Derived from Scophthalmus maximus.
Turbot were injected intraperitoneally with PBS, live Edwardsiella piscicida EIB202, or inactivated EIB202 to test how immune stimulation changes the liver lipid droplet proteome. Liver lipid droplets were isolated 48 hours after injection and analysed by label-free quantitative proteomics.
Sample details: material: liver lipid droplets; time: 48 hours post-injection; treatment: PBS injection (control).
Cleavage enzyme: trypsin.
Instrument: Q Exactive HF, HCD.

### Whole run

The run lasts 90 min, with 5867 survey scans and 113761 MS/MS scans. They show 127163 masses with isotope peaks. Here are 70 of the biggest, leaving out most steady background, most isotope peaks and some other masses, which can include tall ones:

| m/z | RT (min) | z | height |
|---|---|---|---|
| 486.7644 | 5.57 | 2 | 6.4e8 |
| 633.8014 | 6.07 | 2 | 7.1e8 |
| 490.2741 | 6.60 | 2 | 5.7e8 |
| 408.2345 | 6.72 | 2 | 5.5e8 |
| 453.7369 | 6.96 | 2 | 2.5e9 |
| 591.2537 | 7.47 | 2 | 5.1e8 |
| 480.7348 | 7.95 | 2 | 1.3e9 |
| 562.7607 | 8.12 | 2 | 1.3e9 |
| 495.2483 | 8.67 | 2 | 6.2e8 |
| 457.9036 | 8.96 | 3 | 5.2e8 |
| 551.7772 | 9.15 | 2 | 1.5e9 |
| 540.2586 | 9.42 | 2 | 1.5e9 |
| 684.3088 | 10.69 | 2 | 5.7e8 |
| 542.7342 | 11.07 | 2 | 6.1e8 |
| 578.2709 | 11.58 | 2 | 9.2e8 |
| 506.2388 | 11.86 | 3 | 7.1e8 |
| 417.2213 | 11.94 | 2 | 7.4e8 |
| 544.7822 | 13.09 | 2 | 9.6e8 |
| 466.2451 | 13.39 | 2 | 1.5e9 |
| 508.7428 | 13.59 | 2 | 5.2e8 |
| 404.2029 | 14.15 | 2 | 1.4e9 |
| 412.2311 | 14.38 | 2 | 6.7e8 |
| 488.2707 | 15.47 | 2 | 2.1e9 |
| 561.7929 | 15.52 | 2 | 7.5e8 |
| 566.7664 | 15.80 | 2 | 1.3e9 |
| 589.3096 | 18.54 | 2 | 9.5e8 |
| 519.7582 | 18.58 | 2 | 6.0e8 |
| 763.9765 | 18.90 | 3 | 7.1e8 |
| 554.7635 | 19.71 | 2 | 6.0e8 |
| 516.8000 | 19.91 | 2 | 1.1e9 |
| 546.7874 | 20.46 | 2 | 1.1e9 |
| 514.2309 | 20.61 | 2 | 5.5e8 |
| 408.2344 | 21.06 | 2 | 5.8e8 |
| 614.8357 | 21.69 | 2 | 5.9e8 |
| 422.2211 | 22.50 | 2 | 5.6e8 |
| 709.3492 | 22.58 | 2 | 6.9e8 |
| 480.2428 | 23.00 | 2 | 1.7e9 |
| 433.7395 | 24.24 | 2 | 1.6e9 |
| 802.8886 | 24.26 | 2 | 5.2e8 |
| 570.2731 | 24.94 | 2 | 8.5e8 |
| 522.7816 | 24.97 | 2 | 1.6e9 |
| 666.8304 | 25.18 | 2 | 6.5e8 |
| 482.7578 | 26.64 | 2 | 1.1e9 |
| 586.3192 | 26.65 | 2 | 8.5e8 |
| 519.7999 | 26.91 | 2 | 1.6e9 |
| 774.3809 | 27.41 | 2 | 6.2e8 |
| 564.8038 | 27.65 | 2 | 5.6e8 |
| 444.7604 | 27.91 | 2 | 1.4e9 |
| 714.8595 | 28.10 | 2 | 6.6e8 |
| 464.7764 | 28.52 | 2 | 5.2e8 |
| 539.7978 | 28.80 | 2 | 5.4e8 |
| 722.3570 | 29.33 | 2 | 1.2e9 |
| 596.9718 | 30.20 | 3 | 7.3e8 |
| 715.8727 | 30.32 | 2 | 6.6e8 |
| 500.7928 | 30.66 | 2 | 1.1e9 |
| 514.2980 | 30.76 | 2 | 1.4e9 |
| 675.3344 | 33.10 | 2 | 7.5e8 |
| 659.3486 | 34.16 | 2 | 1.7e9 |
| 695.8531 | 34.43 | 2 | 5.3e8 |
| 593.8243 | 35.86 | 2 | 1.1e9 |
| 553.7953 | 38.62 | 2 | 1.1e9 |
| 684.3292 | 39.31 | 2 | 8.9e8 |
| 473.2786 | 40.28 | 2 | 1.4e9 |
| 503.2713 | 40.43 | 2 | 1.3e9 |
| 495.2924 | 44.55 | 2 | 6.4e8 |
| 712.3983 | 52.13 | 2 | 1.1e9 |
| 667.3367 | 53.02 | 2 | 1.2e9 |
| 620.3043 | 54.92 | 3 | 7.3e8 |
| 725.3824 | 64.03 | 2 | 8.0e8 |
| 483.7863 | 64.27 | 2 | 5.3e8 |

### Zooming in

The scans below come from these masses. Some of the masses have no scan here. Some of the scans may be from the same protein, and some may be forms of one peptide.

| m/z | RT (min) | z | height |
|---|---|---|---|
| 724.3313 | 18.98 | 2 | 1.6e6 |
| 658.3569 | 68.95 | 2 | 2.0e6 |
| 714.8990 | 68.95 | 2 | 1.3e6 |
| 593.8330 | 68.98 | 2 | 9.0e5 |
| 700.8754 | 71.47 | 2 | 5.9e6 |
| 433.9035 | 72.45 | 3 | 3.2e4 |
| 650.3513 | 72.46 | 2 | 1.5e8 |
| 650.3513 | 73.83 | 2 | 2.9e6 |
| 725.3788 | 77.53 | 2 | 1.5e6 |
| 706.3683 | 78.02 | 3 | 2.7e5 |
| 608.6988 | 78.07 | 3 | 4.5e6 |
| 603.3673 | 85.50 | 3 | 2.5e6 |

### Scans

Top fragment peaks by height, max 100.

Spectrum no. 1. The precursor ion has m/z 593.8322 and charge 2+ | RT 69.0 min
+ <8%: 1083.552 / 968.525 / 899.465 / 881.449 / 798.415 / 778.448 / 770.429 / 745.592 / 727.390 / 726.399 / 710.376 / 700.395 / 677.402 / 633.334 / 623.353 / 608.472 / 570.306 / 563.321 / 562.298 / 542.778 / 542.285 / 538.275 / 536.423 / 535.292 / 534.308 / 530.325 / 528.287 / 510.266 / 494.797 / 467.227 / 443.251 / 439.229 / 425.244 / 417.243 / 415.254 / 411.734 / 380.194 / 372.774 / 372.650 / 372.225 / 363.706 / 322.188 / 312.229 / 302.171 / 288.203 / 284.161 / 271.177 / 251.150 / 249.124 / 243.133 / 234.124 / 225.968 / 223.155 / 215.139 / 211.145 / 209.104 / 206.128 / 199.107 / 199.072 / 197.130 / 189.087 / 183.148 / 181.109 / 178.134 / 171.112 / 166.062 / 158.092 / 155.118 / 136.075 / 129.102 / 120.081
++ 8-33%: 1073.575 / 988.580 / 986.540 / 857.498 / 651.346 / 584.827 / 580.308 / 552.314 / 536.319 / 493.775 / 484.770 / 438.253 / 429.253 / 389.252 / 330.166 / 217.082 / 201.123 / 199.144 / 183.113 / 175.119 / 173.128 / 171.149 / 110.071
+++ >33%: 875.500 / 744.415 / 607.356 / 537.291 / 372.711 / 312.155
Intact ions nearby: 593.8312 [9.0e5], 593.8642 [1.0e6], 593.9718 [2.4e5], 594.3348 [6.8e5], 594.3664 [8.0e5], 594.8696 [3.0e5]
Assignment: LSELHAFTLR (prob. 0.99)
Matched peaks: {"110.07": "immonium H", "120.08": "immonium F", "158.09": "y1-NH3", "173.13": "a2", "175.12": "y1", "181.11": "int(HA-CO)", "183.11": "b2-H2O", "189.09": "int(SE-CO)", "197.13": "int(TL-H2O)", "199.07": "int(SE-H2O)", "201.12": "b2", "209.10": "int(HA)", "215.14": "int(TL)", "217.08": "int(SE)", "223.16": "int(LH-CO)", "243.13": "int(EL)", "249.12": "int(FT)", "251.15": "int(LH)", "271.18": "y2-NH3", "288.20": "y2", "302.17": "a3", "312.16": "b3-H2O", "322.19": "int(LHA)", "330.17": "b3", "363.71": "y6-H2O++", "372.23": "y3-NH3", "372.71": "y6++", "380.19": "int(ELH)", "389.25": "y3", "415.25": "a4", "425.24": "b4-H2O", "429.25": "y7++", "443.25": "b4", "467.23": "int(SELH)", "484.77": "y8-H2O++", "493.78": "y8++", "528.29": "y9-H2O++", "536.32": "y4", "537.29": "y9++", "552.31": "a5", "562.30": "b5-H2O", "580.31": "b5", "584.83": "parent-H2O++", "607.36": "y5", "623.35": "a6", "633.33": "b6-H2O", "651.35": "b6", "726.40": "y6-H2O", "727.39": "y6-NH3", "744.42": "y6", "798.42": "b7", "857.50": "y7", "881.45": "b8-H2O", "899.47": "b8", "968.53": "y8-H2O", "986.54": "y8", "1073.58": "y9"}

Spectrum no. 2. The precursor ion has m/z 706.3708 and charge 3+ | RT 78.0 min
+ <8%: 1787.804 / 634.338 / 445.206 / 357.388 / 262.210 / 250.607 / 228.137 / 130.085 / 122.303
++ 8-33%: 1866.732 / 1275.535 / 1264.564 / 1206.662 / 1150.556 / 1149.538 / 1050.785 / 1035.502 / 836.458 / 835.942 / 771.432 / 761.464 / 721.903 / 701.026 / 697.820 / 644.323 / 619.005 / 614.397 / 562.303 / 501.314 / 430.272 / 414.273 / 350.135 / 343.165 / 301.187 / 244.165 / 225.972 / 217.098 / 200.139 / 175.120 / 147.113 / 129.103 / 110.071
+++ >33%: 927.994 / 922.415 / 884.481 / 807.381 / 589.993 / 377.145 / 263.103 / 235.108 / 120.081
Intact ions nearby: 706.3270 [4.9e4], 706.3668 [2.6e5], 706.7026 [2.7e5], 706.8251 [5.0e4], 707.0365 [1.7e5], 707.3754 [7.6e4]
Assignment: DFSPEVHVAMDKFLAALAR (prob. 0.90)
Matched peaks: {"110.07": "immonium H", "120.08": "immonium F", "175.12": "y1", "235.11": "a2", "263.10": "b2", "350.14": "b3", "430.27": "y4", "501.31": "y5", "589.99": "y16+++", "614.40": "y6", "721.90": "y13++", "761.46": "y7", "771.43": "y14++", "835.94": "y15++", "884.48": "y16++", "927.99": "y17++", "1206.66": "y11"}

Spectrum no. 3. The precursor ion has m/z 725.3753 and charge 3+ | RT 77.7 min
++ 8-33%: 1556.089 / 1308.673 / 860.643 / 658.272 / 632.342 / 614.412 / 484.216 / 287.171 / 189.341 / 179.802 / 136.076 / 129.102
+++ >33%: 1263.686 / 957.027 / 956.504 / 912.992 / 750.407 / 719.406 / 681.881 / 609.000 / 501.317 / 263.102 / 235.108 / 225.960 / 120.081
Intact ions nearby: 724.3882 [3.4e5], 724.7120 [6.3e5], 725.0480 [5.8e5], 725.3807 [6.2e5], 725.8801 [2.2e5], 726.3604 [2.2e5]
Assignment: DFSPEVHVAMDK[Carbamidomethyl]FLAALAR (prob. 0.20); DFSPEVHVAMD[Carbamidomethyl]KFLAALAR (prob. 0.10); DFSPEVHVAM[Carbamidomethyl]DKFLAALAR (prob. 0.05); anything else (prob. 0.65)
Localization is not certain.
Matched peaks (first sequence): {"120.08": "immonium F", "235.11": "a2", "263.10": "b2", "501.32": "y5", "609.00": "y16+++", "632.34": "y11++", "681.88": "y12++", "750.41": "y13++", "912.99": "y16++", "956.50": "y17++", "1263.69": "y11"}

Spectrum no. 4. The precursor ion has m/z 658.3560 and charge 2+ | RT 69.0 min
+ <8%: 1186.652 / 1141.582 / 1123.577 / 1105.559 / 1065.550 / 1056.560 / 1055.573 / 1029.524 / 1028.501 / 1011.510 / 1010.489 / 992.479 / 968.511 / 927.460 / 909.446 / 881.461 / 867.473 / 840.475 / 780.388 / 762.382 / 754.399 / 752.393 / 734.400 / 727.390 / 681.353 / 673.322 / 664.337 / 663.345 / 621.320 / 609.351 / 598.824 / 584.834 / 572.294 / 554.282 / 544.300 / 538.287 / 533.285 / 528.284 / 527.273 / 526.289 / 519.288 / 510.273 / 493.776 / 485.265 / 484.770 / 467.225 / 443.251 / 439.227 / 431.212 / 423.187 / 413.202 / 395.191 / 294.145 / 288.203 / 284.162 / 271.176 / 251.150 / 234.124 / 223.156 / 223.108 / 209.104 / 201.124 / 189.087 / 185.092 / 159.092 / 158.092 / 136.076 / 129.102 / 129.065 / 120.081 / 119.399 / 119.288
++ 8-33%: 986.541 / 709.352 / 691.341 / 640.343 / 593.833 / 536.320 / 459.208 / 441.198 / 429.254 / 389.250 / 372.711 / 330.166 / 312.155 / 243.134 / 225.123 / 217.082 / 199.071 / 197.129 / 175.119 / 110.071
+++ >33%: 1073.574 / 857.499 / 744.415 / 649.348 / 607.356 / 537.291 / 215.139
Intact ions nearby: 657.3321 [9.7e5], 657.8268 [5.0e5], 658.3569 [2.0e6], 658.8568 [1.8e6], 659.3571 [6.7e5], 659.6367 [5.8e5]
Compared with scan 1, the neutral mass is about 129.05 Da heavier. The peaks in common include that scan's y6, y6++, y7, y7++, y8, y8++, y9 and y9++. Shifted by that mass: that scan's b2 to 330.17 (b3 here), b3 to 459.21 (b4 here), b4 to 572.29 (b5 here), b5 to 709.35 (b6 here), b6 to 780.39 (b7 here).
Assignment: ELSELHAFTLR (prob. 0.99)
Matched peaks: {"110.07": "immonium H", "120.08": "immonium F", "158.09": "y1-NH3", "175.12": "y1", "189.09": "int(SE-CO)", "199.07": "int(SE-H2O)", "201.12": "int(LS)", "209.10": "int(HA)", "215.14": "a2", "217.08": "int(SE)", "223.16": "int(LH-CO)", "225.12": "b2-H2O", "243.13": "b2", "251.15": "int(LH)", "271.18": "y2-NH3", "288.20": "y2", "312.16": "b3-H2O", "330.17": "b3", "372.71": "y6++", "389.25": "y3", "429.25": "y7++", "431.21": "a4", "441.20": "b4-H2O", "443.25": "int(LSEL)", "459.21": "b4", "467.23": "int(SELH)", "484.77": "y8-H2O++", "485.27": "y8-NH3++", "493.78": "y8++", "519.29": "y4-NH3", "528.28": "y9-H2O++", "536.32": "y4", "537.29": "y9++", "544.30": "a5", "554.28": "b5-H2O", "572.29": "b5", "593.83": "y10++", "607.36": "y5", "649.35": "parent-H2O++", "681.35": "a6", "691.34": "b6-H2O", "709.35": "b6", "727.39": "y6-NH3", "744.42": "y6", "752.39": "a7", "762.38": "b7-H2O", "780.39": "b7", "840.48": "y7-NH3", "857.50": "y7", "909.45": "b8-H2O", "927.46": "b8", "986.54": "y8", "1010.49": "b9-H2O", "1028.50": "b9", "1055.57": "y9-H2O", "1073.57": "y9", "1123.58": "b10-H2O", "1141.58": "b10", "1186.65": "y10"}

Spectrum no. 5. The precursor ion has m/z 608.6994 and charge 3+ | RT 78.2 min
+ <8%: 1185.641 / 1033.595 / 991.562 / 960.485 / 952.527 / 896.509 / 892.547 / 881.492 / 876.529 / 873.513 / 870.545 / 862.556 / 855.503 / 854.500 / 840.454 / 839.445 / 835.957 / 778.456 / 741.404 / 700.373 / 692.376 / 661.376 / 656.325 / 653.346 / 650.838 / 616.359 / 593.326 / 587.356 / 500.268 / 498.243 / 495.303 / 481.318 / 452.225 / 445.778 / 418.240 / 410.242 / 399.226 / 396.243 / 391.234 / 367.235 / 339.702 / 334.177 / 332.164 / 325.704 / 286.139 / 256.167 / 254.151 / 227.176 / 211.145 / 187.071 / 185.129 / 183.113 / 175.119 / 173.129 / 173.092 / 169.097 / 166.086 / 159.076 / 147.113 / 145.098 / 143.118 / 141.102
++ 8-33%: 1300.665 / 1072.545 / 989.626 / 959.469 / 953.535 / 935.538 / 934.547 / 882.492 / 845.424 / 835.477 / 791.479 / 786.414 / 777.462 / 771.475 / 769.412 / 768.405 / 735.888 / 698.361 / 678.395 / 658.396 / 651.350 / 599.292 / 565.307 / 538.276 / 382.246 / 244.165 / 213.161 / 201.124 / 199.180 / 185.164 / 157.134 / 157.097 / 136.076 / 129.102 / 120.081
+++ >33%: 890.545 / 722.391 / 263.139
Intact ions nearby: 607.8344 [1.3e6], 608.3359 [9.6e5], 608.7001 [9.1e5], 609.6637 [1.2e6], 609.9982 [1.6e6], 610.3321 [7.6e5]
Assignment: ILSHNILVVLAIM[Oxidation]FPK (prob. 0.99)
Matched peaks: {"120.08": "immonium F", "129.10": "y1-H2O", "147.11": "y1", "199.18": "a2", "227.18": "b2", "244.17": "y2", "332.16": "int(AIM[Oxidation])", "339.70": "b6++", "391.23": "y3", "396.24": "b7++", "418.24": "y7++", "445.78": "b8++", "452.23": "int(LSHN)", "538.28": "y4", "565.31": "b5", "587.36": "y5-CH4SO", "651.35": "y5", "658.40": "y6-CH4SO", "661.38": "b6-NH3", "678.40": "b6", "722.39": "y6", "771.48": "y7-CH4SO", "791.48": "b7", "835.48": "y7", "862.56": "a8", "870.55": "y8-CH4SO", "873.51": "b8-NH3", "890.55": "b8", "934.55": "y8", "989.63": "b9"}

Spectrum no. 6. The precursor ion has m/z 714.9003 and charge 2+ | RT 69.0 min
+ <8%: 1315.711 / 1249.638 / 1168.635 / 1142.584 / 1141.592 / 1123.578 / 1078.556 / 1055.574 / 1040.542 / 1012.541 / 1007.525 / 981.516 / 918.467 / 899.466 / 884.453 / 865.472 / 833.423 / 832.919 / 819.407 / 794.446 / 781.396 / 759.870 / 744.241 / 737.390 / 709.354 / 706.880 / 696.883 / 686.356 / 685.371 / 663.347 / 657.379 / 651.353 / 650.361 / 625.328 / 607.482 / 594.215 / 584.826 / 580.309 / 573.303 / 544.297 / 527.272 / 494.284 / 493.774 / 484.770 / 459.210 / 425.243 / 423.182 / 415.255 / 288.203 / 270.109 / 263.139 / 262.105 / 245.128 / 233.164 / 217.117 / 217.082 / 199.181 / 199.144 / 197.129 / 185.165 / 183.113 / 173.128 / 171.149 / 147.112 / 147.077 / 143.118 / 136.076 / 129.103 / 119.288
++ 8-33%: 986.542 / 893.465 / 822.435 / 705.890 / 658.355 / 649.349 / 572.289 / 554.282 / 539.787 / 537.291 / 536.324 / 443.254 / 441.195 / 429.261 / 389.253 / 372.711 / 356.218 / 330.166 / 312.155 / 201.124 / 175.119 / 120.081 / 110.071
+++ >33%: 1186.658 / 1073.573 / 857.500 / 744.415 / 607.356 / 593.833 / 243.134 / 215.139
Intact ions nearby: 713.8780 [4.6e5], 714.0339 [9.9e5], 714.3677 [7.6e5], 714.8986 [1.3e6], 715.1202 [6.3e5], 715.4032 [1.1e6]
Compared with scan 4, this peptide measures about 113.09 Da heavier. The two peak together, so the shorter may have broken off the longer in the ion source. Recurring here: scan 4's y6++, y7, y8, y8++, y9, y9++, y10 and y10++. Shifted by that mass: scan 4's b2 to 356.22 (b3 here), b3 to 443.25 (b4 here), b4 to 572.29 (b5 here), b5 to 685.37 (b6 here), b6 to 822.44 (b7 here).
Assignment: LELSELHAFTLR (prob. 0.99)
Matched peaks: {"110.07": "immonium H", "120.08": "immonium F", "173.13": "int(LS-CO)", "175.12": "y1", "183.11": "int(LS-H2O)", "201.12": "int(LS)", "215.14": "a2", "217.08": "int(SE)", "243.13": "b2", "288.20": "y2", "312.16": "int(ELS-H2O)", "330.17": "int(ELS)", "356.22": "b3", "372.71": "y6++", "389.25": "y3", "415.26": "a4", "425.24": "b4-H2O", "443.25": "b4", "459.21": "int(ELSE)", "484.77": "y8-H2O++", "493.77": "y8++", "536.32": "y4", "537.29": "y9++", "544.30": "a5", "554.28": "b5-H2O", "572.29": "b5", "584.83": "y10-H2O++", "593.83": "y10++", "607.36": "y5", "649.35": "y11-H2O++", "657.38": "a6", "658.36": "y11++", "685.37": "b6", "705.89": "parent-H2O++", "744.42": "y6", "794.45": "a7", "822.44": "b7", "857.50": "y7", "865.47": "a8", "893.47": "b8", "986.54": "y8", "1012.54": "a9", "1040.54": "b9", "1073.57": "y9", "1123.58": "b10-H2O", "1141.59": "b10", "1186.66": "y10", "1315.71": "y11"}

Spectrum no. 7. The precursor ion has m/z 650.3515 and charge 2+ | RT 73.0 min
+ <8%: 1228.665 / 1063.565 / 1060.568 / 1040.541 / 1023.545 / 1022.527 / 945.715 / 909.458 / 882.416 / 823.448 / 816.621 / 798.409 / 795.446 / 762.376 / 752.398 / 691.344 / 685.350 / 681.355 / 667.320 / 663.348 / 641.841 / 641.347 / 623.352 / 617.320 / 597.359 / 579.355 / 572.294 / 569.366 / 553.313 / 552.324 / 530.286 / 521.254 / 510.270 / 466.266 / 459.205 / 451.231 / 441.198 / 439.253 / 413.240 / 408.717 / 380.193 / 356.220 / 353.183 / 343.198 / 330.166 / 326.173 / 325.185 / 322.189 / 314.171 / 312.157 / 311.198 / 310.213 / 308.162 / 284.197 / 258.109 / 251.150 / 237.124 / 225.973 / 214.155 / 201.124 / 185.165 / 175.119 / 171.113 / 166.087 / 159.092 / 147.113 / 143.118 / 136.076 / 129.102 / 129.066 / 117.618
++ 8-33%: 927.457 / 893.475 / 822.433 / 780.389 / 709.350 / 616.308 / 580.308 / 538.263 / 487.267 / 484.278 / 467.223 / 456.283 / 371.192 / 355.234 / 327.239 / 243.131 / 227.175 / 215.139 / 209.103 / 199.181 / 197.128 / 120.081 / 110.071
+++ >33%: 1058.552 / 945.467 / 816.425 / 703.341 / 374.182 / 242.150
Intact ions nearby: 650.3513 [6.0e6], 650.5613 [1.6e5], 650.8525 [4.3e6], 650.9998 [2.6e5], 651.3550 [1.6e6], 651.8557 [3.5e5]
Assignment: AGLLELSELHAF (prob. 0.99)
Matched peaks: {"110.07": "immonium H", "120.08": "immonium F", "129.07": "b2", "143.12": "int(GL-CO)", "166.09": "y1", "171.11": "int(GL)", "199.18": "int(LL-CO)", "201.12": "int(LS)", "209.10": "int(HA)", "214.16": "a3", "227.18": "int(LL)", "237.12": "y2", "242.15": "b3", "251.15": "int(LH)", "284.20": "int(GLL)", "312.16": "int(ELS-H2O)", "322.19": "int(LHA)", "327.24": "a4", "330.17": "int(ELS)", "355.23": "b4", "356.22": "int(LLE)", "374.18": "y3", "380.19": "int(ELH)", "408.72": "y7++", "413.24": "int(GLLE)", "451.23": "int(ELHA)", "456.28": "a5", "459.21": "int(ELSE)", "466.27": "b5-H2O", "467.22": "int(SELH)", "484.28": "b5", "487.27": "y4", "569.37": "a6", "579.36": "b6-H2O", "597.36": "b6", "616.31": "y5", "641.35": "parent-H2O++", "641.84": "parent-NH3++", "703.34": "y6", "798.41": "y7-H2O", "816.43": "y7", "927.46": "y8-H2O", "945.47": "y8", "1040.54": "y9-H2O", "1058.55": "y9", "1228.67": "y11"}

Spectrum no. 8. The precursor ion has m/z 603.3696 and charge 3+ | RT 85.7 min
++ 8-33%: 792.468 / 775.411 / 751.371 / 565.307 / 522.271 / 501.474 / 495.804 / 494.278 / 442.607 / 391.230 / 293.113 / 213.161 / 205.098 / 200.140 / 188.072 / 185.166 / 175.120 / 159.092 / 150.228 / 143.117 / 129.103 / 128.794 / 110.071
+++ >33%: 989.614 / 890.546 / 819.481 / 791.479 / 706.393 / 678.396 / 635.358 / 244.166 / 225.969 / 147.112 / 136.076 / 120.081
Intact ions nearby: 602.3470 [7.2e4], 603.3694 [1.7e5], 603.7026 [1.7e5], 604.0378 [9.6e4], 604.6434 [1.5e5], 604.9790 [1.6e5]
Against scan 5, the neutral mass is about 15.99 Da lighter. Shared peaks include scan 5's b5, b6, b7, b8, b9, y1, y2 and y3. Shifted by that mass: that scan's y5 to 635.36, y6 to 706.39, y7 to 819.48.
Assignment: ILSHNILVVLAIMFPK (prob. 0.99)
Matched peaks: {"110.07": "immonium H", "120.08": "immonium F", "129.10": "y1-H2O", "147.11": "y1", "185.17": "int(LV-CO)", "213.16": "int(LV)", "244.17": "y2", "391.23": "y3", "522.27": "y4", "565.31": "b5", "635.36": "y5", "678.40": "b6", "706.39": "y6", "791.48": "b7", "819.48": "y7", "890.55": "b8", "989.61": "b9"}

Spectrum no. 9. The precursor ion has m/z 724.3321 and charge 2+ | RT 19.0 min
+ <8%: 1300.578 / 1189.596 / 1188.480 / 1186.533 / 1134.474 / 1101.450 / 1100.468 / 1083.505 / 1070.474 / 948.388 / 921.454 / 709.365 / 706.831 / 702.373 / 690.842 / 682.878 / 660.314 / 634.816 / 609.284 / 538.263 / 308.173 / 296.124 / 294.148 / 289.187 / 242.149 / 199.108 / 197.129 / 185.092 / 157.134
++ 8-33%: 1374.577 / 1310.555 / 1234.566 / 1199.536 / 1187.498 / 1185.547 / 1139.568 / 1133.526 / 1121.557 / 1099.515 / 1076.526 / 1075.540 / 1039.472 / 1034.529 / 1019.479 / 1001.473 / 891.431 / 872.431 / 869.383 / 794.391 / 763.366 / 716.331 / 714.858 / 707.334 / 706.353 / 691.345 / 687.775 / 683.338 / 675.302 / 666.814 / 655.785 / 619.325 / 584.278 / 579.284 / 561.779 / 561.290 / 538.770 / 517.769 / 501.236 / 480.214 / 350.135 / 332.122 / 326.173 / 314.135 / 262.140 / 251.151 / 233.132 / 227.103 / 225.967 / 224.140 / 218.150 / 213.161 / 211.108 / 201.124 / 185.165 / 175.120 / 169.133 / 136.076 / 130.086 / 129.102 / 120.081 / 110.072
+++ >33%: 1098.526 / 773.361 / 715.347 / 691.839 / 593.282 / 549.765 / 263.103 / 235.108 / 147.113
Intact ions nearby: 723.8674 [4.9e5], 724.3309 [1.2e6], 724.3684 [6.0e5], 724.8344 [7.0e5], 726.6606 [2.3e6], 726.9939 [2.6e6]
Compared with scan 2, this peptide measures about 669.44 Da lighter. Recurring here: that scan's b2 and b3. Moved by the same mass, divided by the ion's charge: scan 2's y16++ to 549.77 (y9++ here), y17++ to 593.28 (y10++ here).
Assignment: DFSPEVH[Carbamidomethyl]VAM[Oxidation]DK (prob. 0.90)
Matched peaks: {"110.07": "immonium H", "120.08": "immonium F", "129.10": "y1-H2O", "130.09": "y1-NH3", "147.11": "y1", "185.09": "int(SP)", "199.11": "int(PE-CO)", "227.10": "int(PE)", "235.11": "a2", "262.14": "y2", "263.10": "b2", "296.12": "int(SPE-H2O)", "314.14": "int(SPE)", "326.17": "int(PEV)", "332.12": "b3-H2O", "350.14": "b3", "480.21": "y4", "501.24": "y8++", "517.77": "y9-CH4SO++", "549.77": "y9++", "579.28": "y5", "584.28": "y10-H2O++", "593.28": "y10++", "619.33": "int(PEVH[Carbamidomethyl]V)", "634.82": "y11-CH4SO++", "666.81": "y11++", "675.30": "b6", "709.37": "y6-CH4SO", "773.36": "y6", "869.38": "b7", "872.43": "y7", "1001.47": "y8", "1034.53": "y9-CH4SO", "1039.47": "b9", "1098.53": "y9", "1121.56": "y10-CH4SO", "1185.55": "y10", "1186.53": "b10"}

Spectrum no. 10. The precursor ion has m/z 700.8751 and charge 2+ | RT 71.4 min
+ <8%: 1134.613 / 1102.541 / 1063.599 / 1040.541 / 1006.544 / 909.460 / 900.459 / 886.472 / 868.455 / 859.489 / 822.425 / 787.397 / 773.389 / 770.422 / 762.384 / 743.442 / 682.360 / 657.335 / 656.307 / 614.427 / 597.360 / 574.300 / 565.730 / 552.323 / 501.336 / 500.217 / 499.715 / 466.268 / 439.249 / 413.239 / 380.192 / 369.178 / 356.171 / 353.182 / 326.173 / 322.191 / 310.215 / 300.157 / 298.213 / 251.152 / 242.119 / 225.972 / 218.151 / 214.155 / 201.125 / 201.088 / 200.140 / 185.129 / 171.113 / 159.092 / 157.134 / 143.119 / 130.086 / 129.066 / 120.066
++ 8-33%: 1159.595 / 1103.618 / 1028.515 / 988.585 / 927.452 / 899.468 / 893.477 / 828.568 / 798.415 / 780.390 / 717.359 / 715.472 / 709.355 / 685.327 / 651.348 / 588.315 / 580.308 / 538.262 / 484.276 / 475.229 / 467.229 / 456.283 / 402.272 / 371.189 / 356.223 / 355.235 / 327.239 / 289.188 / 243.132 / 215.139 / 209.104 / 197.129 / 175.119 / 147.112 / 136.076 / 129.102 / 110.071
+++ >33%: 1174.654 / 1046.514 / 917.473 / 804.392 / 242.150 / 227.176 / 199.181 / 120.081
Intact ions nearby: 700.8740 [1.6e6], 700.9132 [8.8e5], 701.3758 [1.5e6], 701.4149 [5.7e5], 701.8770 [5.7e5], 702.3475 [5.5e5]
Against scan 7, this peptide measures about 101.05 Da heavier. Recurring here: that scan's b2, b3, b4, b5 and b6. Shifted by that mass: scan 7's y3 to 475.23 (y4 here), y4 to 588.32 (y5 here), y5 to 717.36 (y6 here), y6 to 804.39 (y7 here), y7 to 917.47 (y8 here).
Assignment: AGLLELSELHAFT (prob. 0.99)
Matched peaks: {"110.07": "immonium H", "120.07": "y1", "120.08": "immonium F", "129.07": "b2", "214.16": "a3", "242.15": "b3", "327.24": "a4", "355.24": "b4", "356.17": "int(HAF)", "380.19": "int(ELH)", "413.24": "int(GLLE)", "456.28": "a5", "466.27": "b5-H2O", "475.23": "y4", "484.28": "b5", "580.31": "y10++", "588.32": "y5", "597.36": "b6", "717.36": "y6", "804.39": "y7", "899.47": "y8-H2O", "917.47": "y8", "1028.52": "y9-H2O", "1046.51": "y9", "1134.61": "b11", "1159.60": "y10"}

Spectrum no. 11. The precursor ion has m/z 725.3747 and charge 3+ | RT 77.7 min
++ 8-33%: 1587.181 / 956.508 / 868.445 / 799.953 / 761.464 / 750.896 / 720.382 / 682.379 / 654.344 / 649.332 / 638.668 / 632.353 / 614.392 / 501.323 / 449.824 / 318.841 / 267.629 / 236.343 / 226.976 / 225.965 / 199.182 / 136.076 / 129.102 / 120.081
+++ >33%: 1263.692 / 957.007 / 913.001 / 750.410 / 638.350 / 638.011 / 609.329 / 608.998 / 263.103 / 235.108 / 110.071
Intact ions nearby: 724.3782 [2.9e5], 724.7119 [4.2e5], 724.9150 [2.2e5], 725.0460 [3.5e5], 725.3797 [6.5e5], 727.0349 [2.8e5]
Assignment: DFSPEVHVAMDK[Carbamidomethyl]FLAALAR (prob. 0.20); DFSPEVHVAMD[Carbamidomethyl]KFLAALAR (prob. 0.10); DFSPEVHVAM[Carbamidomethyl]DKFLAALAR (prob. 0.05); anything else (prob. 0.65)
Localization is not certain.
Matched peaks (first sequence): {"110.07": "immonium H", "120.08": "immonium F", "235.11": "a2", "263.10": "b2", "501.32": "y5", "609.00": "y16+++", "609.33": "y16+++ isotope", "614.39": "y6", "632.35": "y11++", "638.01": "y17+++", "638.35": "y17+++ isotope", "750.41": "y13++", "761.46": "y7", "799.95": "y14++", "913.00": "y16++", "956.51": "y17++", "957.01": "y17++ isotope", "1263.69": "y11"}

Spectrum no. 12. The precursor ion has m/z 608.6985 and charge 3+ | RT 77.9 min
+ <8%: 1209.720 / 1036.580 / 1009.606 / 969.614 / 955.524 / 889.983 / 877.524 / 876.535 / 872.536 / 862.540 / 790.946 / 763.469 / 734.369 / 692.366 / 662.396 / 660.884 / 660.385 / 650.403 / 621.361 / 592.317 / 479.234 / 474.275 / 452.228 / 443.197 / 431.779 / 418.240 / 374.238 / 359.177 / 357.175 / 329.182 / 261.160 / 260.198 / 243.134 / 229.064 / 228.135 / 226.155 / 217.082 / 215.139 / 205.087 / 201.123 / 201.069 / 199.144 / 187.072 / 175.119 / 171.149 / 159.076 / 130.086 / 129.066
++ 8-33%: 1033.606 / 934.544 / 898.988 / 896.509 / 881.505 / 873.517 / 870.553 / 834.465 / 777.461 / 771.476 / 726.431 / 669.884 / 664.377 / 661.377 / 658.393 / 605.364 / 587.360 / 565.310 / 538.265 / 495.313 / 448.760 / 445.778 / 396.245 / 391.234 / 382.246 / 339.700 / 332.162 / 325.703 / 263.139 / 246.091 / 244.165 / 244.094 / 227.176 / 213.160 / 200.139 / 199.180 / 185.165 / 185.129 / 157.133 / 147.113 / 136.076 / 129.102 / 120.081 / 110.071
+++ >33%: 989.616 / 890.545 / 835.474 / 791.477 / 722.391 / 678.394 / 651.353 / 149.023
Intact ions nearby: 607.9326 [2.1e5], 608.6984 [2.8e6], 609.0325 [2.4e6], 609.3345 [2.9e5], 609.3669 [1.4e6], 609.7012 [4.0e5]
Same precursor as scan 5 and at about the same time. Shared peaks include that scan's y2, y3, y4, y5, y6, y7, y7++ and y8.
Assignment: ILSHNILVVLAIM[Oxidation]FPK (prob. 0.99)
Matched peaks: {"110.07": "immonium H", "120.08": "immonium F", "129.10": "y1-H2O", "130.09": "y1-NH3", "147.11": "y1", "157.13": "int(LA-CO)", "171.15": "int(VV-CO)", "185.13": "int(LA)", "185.17": "int(LV-CO)", "199.14": "int(VV)", "199.18": "a2", "200.14": "int(NI-CO)", "201.12": "int(LS)", "213.16": "int(LV)", "226.16": "y2-H2O", "227.18": "b2", "228.14": "int(NI)", "244.17": "y2", "332.16": "int(AIM[Oxidation])", "339.70": "b6++", "391.23": "y3", "396.25": "b7++", "418.24": "y7++", "445.78": "b8++", "452.23": "int(LSHN)", "479.23": "int(AIM[Oxidation]F)", "495.31": "b9++", "538.27": "y4", "565.31": "b5", "650.40": "a6", "651.35": "y5", "658.39": "y6-CH4SO", "660.39": "b6-H2O", "678.39": "b6", "722.39": "y6", "771.48": "y7-CH4SO", "790.95": "y14-NH3++", "791.48": "b7", "835.47": "y7", "872.54": "b8-H2O", "873.52": "b8-NH3", "890.55": "b8", "934.54": "y8", "969.61": "y9-CH4SO", "989.62": "b9", "1033.61": "y9"}

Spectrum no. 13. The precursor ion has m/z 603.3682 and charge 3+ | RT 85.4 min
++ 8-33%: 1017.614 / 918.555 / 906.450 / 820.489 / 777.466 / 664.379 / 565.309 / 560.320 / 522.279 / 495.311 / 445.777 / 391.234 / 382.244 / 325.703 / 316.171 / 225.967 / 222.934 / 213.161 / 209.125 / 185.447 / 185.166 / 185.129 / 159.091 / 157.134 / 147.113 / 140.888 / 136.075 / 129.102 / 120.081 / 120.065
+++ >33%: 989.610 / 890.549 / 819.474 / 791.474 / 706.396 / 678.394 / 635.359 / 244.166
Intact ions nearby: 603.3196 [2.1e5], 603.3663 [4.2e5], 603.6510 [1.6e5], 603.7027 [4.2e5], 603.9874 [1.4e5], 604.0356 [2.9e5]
Same precursor as scan 8 and at about the same time. The peaks in common include that scan's b9, y1, y2, y3, y4, y5, y6 and y7.
Assignment: ILSHNILVVLAIMFPK (prob. 0.99)
Matched peaks: {"120.08": "immonium F", "129.10": "y1-H2O", "147.11": "y1", "157.13": "int(LA-CO)", "185.13": "int(LA)", "185.17": "int(LV-CO)", "213.16": "int(LV)", "244.17": "y2", "316.17": "int(AIM)", "391.23": "y3", "445.78": "b8++", "495.31": "b9++", "522.28": "y4", "565.31": "b5", "635.36": "y5", "678.39": "b6", "706.40": "y6", "791.47": "b7", "819.47": "y7", "890.55": "b8", "918.56": "y8", "989.61": "b9", "1017.61": "y9"}

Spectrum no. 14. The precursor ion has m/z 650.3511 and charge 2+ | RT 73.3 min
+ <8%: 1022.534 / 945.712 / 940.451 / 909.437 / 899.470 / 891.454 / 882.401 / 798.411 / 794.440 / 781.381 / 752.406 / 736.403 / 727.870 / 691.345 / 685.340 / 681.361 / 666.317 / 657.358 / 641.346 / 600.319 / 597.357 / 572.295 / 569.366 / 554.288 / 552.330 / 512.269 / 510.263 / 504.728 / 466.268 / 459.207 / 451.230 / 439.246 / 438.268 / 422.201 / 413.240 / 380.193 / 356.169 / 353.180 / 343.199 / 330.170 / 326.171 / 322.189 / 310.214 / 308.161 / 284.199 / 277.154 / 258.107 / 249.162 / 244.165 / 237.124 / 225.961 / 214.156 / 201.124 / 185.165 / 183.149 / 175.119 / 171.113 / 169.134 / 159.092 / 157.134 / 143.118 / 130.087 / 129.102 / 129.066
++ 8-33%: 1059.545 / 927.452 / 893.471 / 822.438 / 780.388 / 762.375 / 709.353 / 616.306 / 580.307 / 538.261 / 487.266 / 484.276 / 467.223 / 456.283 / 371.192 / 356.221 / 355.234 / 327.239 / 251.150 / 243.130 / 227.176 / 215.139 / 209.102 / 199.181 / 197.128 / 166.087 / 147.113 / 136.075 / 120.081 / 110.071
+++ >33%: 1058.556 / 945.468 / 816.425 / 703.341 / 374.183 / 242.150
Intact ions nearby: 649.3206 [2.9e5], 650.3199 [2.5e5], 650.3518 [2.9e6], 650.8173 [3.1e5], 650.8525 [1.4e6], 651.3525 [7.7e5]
Same precursor as scan 7 and at about the same time. The peaks in common include that scan's y2, y3, y4, y5, y6, y7, y8 and y9.
Assignment: AGLLELSELHAF (prob. 0.99)
Matched peaks: {"110.07": "immonium H", "120.08": "immonium F", "129.07": "b2", "143.12": "int(GL-CO)", "166.09": "y1", "171.11": "int(GL)", "199.18": "int(LL-CO)", "201.12": "int(LS)", "209.10": "int(HA)", "214.16": "a3", "227.18": "int(LL)", "237.12": "y2", "242.15": "b3", "251.15": "int(LH)", "284.20": "int(GLL)", "322.19": "int(LHA)", "327.24": "a4", "355.23": "b4", "356.17": "y3-H2O", "356.22": "int(LLE)", "374.18": "y3", "380.19": "int(ELH)", "413.24": "int(GLLE)", "451.23": "int(ELHA)", "456.28": "a5", "459.21": "int(ELSE)", "466.27": "b5-H2O", "467.22": "int(SELH)", "484.28": "b5", "487.27": "y4", "569.37": "a6", "597.36": "b6", "616.31": "y5", "641.35": "parent-H2O++", "703.34": "y6", "798.41": "y7-H2O", "816.43": "y7", "927.45": "y8-H2O", "945.47": "y8", "1058.56": "y9"}

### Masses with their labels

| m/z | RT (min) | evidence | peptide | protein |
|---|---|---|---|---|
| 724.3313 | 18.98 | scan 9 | DFSPEVH[Carbamidomethyl]VAM[Oxidation]DK | Alpha-type globin (A0EZW6) |
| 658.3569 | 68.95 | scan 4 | ELSELHAFTLR | Alpha-type globin (A0EZW6) |
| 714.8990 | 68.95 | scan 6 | LELSELHAFTLR | Alpha-type globin (A0EZW6) |
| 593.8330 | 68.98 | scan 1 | LSELHAFTLR | Alpha-type globin (A0EZW6) |
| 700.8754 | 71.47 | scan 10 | AGLLELSELHAFT | Alpha-type globin (A0EZW6) |
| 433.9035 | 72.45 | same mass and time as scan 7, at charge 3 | AGLLELSELHAF | Alpha-type globin (A0EZW6) |
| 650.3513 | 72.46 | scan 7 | AGLLELSELHAF | Alpha-type globin (A0EZW6) |
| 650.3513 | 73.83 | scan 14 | AGLLELSELHAF | Alpha-type globin (A0EZW6) |
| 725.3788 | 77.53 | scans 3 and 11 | DFSPEVHVAMDK[Carbamidomethyl]FLAALAR (only a guess) | Alpha-type globin (A0EZW6), if the peptide is right |
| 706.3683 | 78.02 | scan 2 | DFSPEVHVAMDKFLAALAR | Alpha-type globin (A0EZW6) |
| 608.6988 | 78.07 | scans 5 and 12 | ILSHNILVVLAIM[Oxidation]FPK | Alpha-type globin (A0EZW6) |
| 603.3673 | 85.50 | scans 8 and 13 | ILSHNILVVLAIMFPK | Alpha-type globin (A0EZW6) |

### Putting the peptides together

- Scans 1, 2, 4, 5, 6, 7, 8, 9, 10, 12, 13 and 14: 8 peptides of Alpha-type globin (SMAX5B_020868, A0EZW6). These scans cover residues 81-95 and 103-137 of its 144 residues. Scans 3 and 11 may belong here too.